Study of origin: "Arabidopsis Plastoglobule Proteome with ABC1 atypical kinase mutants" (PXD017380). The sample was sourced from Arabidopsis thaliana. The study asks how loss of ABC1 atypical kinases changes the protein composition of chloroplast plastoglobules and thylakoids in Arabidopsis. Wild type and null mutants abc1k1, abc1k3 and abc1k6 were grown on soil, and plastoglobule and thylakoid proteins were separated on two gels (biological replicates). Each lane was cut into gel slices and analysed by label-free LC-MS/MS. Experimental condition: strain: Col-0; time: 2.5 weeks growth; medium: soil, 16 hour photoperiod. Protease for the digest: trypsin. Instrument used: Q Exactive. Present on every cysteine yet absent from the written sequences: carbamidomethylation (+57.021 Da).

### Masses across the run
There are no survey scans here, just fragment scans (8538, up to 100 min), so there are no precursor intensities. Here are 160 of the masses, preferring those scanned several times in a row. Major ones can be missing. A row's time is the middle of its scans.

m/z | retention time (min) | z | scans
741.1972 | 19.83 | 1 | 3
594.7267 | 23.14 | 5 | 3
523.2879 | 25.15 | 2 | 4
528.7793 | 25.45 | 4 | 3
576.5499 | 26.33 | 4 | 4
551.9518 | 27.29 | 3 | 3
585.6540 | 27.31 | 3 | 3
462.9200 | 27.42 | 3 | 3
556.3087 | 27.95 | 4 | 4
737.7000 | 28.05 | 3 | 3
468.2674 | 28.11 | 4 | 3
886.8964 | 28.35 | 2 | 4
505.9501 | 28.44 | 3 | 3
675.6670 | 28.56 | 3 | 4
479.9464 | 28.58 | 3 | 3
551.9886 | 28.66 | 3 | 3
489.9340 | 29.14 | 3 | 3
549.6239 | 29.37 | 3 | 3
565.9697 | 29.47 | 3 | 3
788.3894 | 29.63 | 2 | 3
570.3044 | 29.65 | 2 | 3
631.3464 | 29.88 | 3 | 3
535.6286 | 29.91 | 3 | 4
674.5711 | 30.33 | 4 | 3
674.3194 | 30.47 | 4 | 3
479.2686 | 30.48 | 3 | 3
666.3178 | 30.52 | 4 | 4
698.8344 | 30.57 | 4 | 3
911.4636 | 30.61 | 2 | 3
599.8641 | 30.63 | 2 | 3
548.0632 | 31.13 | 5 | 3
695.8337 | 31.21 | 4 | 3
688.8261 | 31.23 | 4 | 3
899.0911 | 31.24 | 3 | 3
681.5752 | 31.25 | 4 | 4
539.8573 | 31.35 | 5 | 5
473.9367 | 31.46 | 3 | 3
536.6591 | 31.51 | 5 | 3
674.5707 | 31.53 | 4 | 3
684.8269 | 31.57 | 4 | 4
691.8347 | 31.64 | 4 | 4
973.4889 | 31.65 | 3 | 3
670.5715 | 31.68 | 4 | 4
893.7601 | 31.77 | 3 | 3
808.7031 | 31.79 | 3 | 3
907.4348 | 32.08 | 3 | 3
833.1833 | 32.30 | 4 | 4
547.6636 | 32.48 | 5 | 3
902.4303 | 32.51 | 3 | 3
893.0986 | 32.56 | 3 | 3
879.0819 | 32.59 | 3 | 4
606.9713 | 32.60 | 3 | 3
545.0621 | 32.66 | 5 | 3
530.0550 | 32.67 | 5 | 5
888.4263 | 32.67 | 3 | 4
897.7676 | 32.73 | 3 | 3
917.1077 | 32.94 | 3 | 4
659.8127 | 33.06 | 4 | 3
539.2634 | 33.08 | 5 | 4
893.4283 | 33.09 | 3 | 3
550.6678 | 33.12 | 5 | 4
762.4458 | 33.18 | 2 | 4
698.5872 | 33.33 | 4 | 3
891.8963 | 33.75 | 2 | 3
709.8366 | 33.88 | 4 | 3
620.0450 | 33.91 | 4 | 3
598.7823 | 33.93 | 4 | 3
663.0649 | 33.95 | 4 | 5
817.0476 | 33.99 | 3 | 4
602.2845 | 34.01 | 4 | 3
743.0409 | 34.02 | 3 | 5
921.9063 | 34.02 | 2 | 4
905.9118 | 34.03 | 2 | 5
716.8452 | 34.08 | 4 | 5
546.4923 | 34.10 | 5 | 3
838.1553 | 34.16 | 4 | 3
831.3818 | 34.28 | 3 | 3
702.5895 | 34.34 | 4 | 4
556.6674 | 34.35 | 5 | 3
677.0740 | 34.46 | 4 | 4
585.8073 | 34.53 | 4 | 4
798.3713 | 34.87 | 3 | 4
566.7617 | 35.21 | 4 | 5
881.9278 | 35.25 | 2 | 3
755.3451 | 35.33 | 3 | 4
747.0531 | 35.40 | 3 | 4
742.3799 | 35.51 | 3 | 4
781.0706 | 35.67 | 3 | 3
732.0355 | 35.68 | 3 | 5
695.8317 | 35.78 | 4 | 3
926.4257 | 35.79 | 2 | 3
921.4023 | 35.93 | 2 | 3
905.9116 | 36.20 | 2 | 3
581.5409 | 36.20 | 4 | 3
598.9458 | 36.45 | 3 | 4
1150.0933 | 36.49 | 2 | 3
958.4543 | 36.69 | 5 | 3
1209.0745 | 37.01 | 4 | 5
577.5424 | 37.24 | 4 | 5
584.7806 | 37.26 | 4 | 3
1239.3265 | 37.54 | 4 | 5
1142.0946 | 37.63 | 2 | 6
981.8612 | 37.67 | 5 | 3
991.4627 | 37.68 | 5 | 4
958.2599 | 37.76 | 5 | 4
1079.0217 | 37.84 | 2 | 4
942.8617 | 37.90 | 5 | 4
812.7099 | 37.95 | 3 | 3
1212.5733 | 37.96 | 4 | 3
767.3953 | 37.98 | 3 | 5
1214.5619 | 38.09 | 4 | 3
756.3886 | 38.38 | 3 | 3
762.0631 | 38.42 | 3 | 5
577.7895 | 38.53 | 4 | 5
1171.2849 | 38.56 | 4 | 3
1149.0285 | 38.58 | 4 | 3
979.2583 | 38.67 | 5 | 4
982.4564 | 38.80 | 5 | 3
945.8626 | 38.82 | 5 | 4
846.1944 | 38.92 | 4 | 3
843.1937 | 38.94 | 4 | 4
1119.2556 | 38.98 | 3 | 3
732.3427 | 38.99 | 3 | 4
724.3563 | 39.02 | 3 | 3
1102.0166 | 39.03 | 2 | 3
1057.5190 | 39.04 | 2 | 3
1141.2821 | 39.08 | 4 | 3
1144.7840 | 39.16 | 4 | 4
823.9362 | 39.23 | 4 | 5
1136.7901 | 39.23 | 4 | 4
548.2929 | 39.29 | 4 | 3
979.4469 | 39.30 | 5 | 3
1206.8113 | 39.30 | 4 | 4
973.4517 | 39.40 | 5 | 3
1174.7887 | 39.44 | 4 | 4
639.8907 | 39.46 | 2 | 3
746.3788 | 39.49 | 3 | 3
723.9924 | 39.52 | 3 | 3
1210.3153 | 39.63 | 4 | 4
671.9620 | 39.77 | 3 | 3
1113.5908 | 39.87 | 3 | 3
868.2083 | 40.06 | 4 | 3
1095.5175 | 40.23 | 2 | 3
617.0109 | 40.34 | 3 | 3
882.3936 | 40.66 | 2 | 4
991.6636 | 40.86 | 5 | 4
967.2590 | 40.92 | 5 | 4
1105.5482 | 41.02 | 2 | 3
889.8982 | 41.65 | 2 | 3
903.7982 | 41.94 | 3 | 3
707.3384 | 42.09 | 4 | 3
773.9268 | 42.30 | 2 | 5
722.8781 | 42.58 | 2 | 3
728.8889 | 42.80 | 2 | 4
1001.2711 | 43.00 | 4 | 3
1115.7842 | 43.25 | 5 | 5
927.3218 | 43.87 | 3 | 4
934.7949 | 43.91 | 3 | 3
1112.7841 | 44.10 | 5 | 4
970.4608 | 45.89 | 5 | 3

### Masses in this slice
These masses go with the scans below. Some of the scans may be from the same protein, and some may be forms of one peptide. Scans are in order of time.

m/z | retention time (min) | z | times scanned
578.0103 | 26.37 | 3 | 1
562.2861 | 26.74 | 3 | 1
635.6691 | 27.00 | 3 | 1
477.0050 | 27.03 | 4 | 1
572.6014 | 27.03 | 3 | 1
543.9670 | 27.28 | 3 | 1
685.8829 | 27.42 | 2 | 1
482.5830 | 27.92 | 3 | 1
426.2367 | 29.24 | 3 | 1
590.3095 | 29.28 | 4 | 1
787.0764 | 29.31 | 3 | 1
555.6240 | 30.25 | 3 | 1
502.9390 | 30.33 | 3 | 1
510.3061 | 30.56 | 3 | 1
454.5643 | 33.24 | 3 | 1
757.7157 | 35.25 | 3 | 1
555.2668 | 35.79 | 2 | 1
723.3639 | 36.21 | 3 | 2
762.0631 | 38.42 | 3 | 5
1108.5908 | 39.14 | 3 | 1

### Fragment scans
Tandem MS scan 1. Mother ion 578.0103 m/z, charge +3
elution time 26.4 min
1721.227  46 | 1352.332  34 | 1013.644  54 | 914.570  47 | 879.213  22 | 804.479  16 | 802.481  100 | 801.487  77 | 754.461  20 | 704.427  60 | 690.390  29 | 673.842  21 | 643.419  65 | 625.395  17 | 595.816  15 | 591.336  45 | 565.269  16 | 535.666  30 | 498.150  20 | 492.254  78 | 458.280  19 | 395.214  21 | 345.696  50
Top hit: GAPVSAHVVIGTPGTLKK
Reliability: high
Peak identities: 625.395 -> y12++ | 643.419 -> y6 | 704.427 -> y14++ | 801.487 -> y8 | 802.481 -> y16++ | 914.570 -> y9 | 1013.644 -> y10

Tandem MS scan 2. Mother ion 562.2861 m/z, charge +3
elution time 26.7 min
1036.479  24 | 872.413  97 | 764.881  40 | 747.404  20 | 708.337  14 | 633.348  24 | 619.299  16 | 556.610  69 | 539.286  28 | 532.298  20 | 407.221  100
Top hit: RLTEEAGDYTAFRR
Reliability: low
Peak identities: 407.221 -> y6++ | 532.298 -> y4-NH3 | 556.610 -> parent-NH3+++ | 633.348 -> y5-NH3 | 708.337 -> y12++ | 764.881 -> y13++ | 872.413 -> b8

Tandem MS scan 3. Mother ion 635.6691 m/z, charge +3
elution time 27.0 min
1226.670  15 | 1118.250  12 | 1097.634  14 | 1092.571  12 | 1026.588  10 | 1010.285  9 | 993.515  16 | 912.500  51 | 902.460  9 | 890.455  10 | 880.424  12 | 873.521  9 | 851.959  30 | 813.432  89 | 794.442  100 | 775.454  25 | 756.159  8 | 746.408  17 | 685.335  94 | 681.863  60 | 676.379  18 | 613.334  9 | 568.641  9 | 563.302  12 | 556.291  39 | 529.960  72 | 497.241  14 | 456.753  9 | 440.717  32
Top hit: TTDPKHEAIVKEFYAR
Reliability: very high
Peak identities: 440.717 -> b8++ | 456.753 -> y7++ | 529.960 -> y13+++ | 556.291 -> y4 | 613.334 -> y10++ | 676.379 -> PKHEAI internal | 681.863 -> y11++ | 685.335 -> y5 | 794.442 -> y13++ | 813.432 -> y6 | 851.959 -> y14++ | 880.424 -> b8 | 912.500 -> y7 | 993.515 -> b9 | 1092.571 -> b10

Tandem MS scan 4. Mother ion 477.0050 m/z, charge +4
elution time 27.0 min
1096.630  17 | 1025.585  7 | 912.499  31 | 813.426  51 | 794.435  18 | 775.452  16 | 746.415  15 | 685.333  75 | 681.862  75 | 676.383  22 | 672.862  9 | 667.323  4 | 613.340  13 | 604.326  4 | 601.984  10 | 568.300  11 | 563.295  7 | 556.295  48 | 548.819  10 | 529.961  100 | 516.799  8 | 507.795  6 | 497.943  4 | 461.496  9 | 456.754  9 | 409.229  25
The same neutral mass as scan 3, at another charge and at about the same time. Recurring here: scan 3's y5, y6, y7, y7++, y10++, y11++, y13++ and y13+++.
Top hit: TTDPKHEAIVKEFYAR
Reliability: very high
Peak identities: 409.229 -> y10+++ | 456.754 -> y7++ | 529.961 -> y13+++ | 548.819 -> y9++ | 556.295 -> y4 | 563.295 -> PKHEA internal | 568.300 -> y14+++ | 601.984 -> y15+++ | 604.326 -> y10-H2O++ | 613.340 -> y10++ | 667.323 -> y5-H2O | 672.862 -> y11-H2O++ | 676.383 -> PKHEAI internal | 681.862 -> y11++ | 685.333 -> y5 | 794.435 -> y13++ | 813.426 -> y6 | 912.499 -> y7 | 1025.585 -> y8 | 1096.630 -> y9

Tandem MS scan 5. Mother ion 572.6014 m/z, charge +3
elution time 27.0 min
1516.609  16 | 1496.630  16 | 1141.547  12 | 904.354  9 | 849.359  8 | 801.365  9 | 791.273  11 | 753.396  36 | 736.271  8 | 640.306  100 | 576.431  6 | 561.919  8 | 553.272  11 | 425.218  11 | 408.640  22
Top hit: NPPEHCDLISQSYR
Reliability: high
Peak identities: 425.218 -> y3 | 553.272 -> y4 | 640.306 -> y5 | 736.271 -> PPEHCD internal | 753.396 -> y6 | 801.365 -> y13++ | 1141.547 -> y9

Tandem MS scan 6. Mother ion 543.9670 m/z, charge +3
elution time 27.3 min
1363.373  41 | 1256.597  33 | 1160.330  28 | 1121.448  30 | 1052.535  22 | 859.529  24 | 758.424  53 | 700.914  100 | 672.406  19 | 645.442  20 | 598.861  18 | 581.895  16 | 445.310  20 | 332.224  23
Top hit: NDGEQVKVDSLLGKK
Reliability: low
Other contenders: NDGEQVKVDSLIGKK - low
Mass alone cannot separate the I and L versions.
Peak identities (best match): 332.224 -> y3 | 445.310 -> y4 | 598.861 -> y11-H2O++ | 645.442 -> y6 | 672.406 -> y12++ | 700.914 -> y13++ | 758.424 -> y14++ | 859.529 -> y8

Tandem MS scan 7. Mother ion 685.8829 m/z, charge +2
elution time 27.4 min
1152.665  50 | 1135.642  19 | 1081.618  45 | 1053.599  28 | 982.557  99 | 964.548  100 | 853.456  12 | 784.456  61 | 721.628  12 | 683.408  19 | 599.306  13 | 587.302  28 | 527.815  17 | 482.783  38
Top hit: VKVVEQTPTVAEA
Reliability: high
Peak identities: 587.302 -> y6 | 683.408 -> b6 | 784.456 -> b7 | 964.548 -> b9-H2O | 982.557 -> b9 | 1081.618 -> b10 | 1135.642 -> b11-NH3 | 1152.665 -> b11

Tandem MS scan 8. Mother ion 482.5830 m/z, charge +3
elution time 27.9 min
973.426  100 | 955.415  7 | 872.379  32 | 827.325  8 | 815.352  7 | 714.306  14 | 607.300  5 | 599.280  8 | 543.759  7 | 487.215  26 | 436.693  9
Top hit: VIFITGTDEHGEK
Reliability: very high
Peak identities: 436.693 -> y8++ | 487.215 -> y9++ | 543.759 -> y10++ | 599.280 -> y5 | 714.306 -> y6 | 815.352 -> y7 | 872.379 -> y8 | 955.415 -> y9-H2O | 973.426 -> y9

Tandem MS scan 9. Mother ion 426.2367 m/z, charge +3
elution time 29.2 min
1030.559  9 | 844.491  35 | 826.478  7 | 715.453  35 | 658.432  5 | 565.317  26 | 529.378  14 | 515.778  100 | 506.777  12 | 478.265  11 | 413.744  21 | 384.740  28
Top hit: FVGEEGEKLLR
Reliability: very high
Peak identities: 413.744 -> y7-H2O++ | 478.265 -> y8-H2O++ | 506.777 -> y9-H2O++ | 515.778 -> y9++ | 529.378 -> y4 | 565.317 -> y10++ | 658.432 -> y5 | 715.453 -> y6 | 826.478 -> y7-H2O | 844.491 -> y7 | 1030.559 -> y9

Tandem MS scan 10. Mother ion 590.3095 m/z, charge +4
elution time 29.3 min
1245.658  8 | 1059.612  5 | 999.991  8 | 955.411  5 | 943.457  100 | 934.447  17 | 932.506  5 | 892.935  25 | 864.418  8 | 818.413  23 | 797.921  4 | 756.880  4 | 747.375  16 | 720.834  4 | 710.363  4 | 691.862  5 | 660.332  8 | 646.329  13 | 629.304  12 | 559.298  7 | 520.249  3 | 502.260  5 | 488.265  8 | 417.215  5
Compared with scan 8, this peptide measures about 912.48 Da heavier. Moved by the same mass, divided by the ion's charge: that scan's y8++ to 892.935 (y18++ here), y9++ to 943.457 (y19++ here), y10++ to 999.991 (y20++ here).
Top hit: VIFITGTDEHGEKIATSAAANGR
Reliability: very high
Peak identities: 417.215 -> y4 | 488.265 -> y5 | 559.298 -> y6 | 629.304 -> y19+++ | 646.329 -> y7 | 691.862 -> y14++ | 747.375 -> y8 | 797.921 -> b15-NH3++ | 818.413 -> y9 | 864.418 -> y17++ | 892.935 -> y18++ | 934.447 -> y19-H2O++ | 943.457 -> y19++ | 999.991 -> y20++ | 1245.658 -> y13

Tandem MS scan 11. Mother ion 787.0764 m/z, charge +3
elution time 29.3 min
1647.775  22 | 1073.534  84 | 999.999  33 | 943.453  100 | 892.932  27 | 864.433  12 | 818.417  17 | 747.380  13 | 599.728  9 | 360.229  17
Top hit: VIFITGTDEHGEKIATSAAANGR at M+1
Reliability: high
Peak identities: 360.229 -> b3 | 747.380 -> y8 | 818.417 -> y9 | 864.433 -> y17++ | 892.932 -> y18++ | 943.453 -> y19++ | 999.999 -> y20++ | 1073.534 -> y21++

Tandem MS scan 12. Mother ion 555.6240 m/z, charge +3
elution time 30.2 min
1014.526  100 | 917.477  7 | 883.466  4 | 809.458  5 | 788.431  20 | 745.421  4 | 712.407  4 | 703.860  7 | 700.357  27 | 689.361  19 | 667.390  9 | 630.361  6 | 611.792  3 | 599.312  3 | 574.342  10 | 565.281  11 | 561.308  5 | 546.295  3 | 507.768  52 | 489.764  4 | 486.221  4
Top hit: YSSVTLPEVDGDVKR
Reliability: high
Peak identities: 507.768 -> y9++ | 574.342 -> y5 | 689.361 -> y6 | 788.431 -> y7 | 917.477 -> y8 | 1014.526 -> y9

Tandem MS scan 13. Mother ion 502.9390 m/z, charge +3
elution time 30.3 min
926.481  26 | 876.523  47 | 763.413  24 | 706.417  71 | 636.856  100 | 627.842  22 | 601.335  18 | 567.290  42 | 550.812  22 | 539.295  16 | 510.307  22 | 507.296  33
Top hit: SFATSHGIPVYVTK
Reliability: high
Peak identities: 507.296 -> y9++ | 550.812 -> y10++ | 601.335 -> y11++ | 636.856 -> y12++ | 706.417 -> y6 | 876.523 -> y8

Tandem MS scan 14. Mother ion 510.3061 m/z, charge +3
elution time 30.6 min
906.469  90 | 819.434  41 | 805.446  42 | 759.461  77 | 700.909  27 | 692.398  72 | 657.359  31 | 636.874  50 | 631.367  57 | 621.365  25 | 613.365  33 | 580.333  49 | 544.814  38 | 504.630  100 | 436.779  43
Top hit: KQLASELKEELLK
Reliability: very high
Peak identities: 436.779 -> y7++ | 504.630 -> parent-NH3+++ | 544.814 -> y9++ | 580.333 -> y10++ | 631.367 -> y5 | 636.874 -> y11++ | 657.359 -> b6 | 692.398 -> y12-NH3++ | 700.909 -> y12++ | 759.461 -> y6

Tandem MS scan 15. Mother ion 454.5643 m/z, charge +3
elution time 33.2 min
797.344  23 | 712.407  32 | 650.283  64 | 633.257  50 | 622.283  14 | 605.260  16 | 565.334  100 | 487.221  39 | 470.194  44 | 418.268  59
Top hit: KEDNYFFALSK
Reliability: high
Peak identities: 418.268 -> y4 | 470.194 -> b4-NH3 | 487.221 -> b4 | 565.334 -> y5 | 622.283 -> a5 | 633.257 -> b5-NH3 | 650.283 -> b5 | 712.407 -> y6 | 797.344 -> b6

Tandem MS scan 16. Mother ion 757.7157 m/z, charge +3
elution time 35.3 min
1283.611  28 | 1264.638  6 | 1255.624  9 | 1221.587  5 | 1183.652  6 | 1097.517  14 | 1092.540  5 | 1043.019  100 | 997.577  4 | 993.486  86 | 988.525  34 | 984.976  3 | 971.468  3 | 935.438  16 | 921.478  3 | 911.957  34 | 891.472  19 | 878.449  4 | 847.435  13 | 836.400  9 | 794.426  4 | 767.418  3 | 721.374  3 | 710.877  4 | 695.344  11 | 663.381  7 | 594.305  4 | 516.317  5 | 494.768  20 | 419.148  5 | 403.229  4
Top hit: SVVYECLRFEPPVTAQYGR
Reliability: very high
Peak identities: 494.768 -> y9++ | 594.305 -> y5 | 695.344 -> y6 | 710.877 -> y12++ | 767.418 -> y13++ | 794.426 -> y7 | 847.435 -> y14++ | 891.472 -> y8 | 911.957 -> y15++ | 984.976 -> y16-NH3++ | 988.525 -> y9 | 993.486 -> y16++ | 1043.019 -> y17++ | 1092.540 -> y18++ | 1255.624 -> a10 | 1264.638 -> y11 | 1283.611 -> b10

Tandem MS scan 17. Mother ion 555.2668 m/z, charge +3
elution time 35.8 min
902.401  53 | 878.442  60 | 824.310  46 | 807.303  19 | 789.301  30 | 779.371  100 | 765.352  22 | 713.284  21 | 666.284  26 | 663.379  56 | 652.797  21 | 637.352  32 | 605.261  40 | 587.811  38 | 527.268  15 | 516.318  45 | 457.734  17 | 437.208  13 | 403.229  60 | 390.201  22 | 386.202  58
Top hit: none found

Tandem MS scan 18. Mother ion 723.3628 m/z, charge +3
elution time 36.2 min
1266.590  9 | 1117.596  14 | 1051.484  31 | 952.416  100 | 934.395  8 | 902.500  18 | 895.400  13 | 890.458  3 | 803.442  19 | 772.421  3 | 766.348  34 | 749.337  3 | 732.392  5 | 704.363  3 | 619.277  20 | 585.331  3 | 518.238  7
Top hit: VKDLEFAVSQVGEFTNDNR
Reliability: very high
Peak identities: 518.238 -> y4 | 585.331 -> b5 | 619.277 -> y5 | 732.392 -> b6 | 749.337 -> y6-NH3 | 766.348 -> y6 | 803.442 -> b7 | 895.400 -> y7 | 902.500 -> b8 | 934.395 -> y8-H2O | 952.416 -> y8 | 1051.484 -> y9 | 1117.596 -> b10 | 1266.590 -> y11

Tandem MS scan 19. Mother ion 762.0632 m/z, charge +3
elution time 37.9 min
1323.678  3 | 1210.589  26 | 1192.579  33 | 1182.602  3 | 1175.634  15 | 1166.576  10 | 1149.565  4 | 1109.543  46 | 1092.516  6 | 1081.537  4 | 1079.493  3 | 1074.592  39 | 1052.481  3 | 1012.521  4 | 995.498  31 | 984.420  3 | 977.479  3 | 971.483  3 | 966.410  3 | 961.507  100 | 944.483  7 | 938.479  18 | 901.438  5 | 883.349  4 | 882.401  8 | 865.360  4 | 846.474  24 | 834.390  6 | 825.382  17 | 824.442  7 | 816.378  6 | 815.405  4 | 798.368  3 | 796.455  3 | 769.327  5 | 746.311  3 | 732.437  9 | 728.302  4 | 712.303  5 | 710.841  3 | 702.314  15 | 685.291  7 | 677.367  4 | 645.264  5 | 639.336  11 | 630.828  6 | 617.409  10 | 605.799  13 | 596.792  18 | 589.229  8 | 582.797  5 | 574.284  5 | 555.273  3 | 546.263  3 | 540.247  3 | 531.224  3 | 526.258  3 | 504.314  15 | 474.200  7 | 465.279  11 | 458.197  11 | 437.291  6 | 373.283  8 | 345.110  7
Top hit: unknown
Some peaks fit a peptide that may have been co-isolated: IITHPNFNGNTLDNDIMLIK, charge 3, m/z 761.73; its peaks: 373.283 -> y3 | 465.279 -> b4 | 617.409 -> y5 | 732.437 -> y6 | 846.474 -> y7 | 961.507 -> y8 | 1074.592 -> y9 | 1175.634 -> y10

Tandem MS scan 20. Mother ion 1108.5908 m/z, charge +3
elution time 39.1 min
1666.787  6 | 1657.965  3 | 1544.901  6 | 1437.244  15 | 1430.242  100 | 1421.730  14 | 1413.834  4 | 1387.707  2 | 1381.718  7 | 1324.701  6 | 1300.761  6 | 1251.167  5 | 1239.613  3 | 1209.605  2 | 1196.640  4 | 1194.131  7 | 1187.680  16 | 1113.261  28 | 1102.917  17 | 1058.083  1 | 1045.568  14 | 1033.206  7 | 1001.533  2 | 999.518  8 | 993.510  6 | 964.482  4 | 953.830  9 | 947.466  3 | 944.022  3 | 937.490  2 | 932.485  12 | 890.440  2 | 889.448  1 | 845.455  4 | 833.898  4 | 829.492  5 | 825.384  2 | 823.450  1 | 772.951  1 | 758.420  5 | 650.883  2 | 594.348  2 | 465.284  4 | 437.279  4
Top hit: SLPVDSANQNPVSEIDLELVTEAATWLRKK
Reliability: low
Peak identities: 772.951 -> y13++ | 829.492 -> y14++ | 1102.917 -> parent-NH3+++ | 1544.901 -> y13 | 1657.965 -> y14 | 1666.787 -> b16

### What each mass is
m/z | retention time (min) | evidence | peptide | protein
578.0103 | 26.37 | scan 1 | GAPVSAHVVIGTPGTLKK | RH38
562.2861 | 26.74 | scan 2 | RLTEEAGDYTAFRR (uncertain) | RH3, if the peptide is right
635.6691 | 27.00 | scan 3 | TTDPKHEAIVKEFYAR | OVA1
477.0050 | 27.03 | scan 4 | TTDPKHEAIVKEFYAR | OVA1
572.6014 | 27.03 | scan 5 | NPPEHCDLISQSYR | OVA1
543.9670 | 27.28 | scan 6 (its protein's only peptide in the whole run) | NDGEQVKVDSLLGKK (I or L uncertain) | At1g60420 (rests on one peptide)
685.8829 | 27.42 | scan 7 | VKVVEQTPTVAEA | OVA1
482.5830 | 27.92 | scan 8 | VIFITGTDEHGEK | OVA1
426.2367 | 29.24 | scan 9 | FVGEEGEKLLR | CYP74A
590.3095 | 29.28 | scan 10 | VIFITGTDEHGEKIATSAAANGR | OVA1
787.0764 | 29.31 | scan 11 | VIFITGTDEHGEKIATSAAANGR at M+1 | OVA1
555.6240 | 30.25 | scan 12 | YSSVTLPEVDGDVKR | hypothetical protein (A0A7G2ESL0)
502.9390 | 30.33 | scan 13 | SFATSHGIPVYVTK | P-loop containing nucleoside triphosphate hydrolases superfamily protein (A0A1P8AWP1)
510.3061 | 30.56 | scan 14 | KQLASELKEELLK | MPA1
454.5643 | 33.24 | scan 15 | KEDNYFFALSK | OVA1
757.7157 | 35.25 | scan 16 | SVVYECLRFEPPVTAQYGR | CYP74A
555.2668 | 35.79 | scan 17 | not assigned | -
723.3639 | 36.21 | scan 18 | VKDLEFAVSQVGEFTNDNR | P-loop containing nucleoside triphosphate hydrolases superfamily protein (A0A1P8AWP1)
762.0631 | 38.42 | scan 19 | not assigned | -
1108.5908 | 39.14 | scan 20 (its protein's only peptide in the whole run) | SLPVDSANQNPVSEIDLELVTEAATWLRKK (uncertain) | ITPK4, if the peptide is right (rests on one peptide)

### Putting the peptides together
- Scans 3, 4, 5, 7, 8, 10, 11 and 15: 6 peptides of Methionine--tRNA ligase, chloroplastic/mitochondrial (OVA1, Q9M2T9). These scans cover residues 109-145, 161-176, 222-232 and 604-616 of its 616 residues.
- Scans 9 and 16: 2 peptides of Allene oxide synthase, chloroplastic (CYP74A, Q96242). These scans cover residues 376-394 and 441-451 of its 518 residues.
- Scans 13 and 18: 2 peptides of P-loop containing nucleoside triphosphate hydrolases superfamily protein (At1g73170, A0A1P8AWP1). These scans cover residues 134-152 and 507-520 of its 671 residues.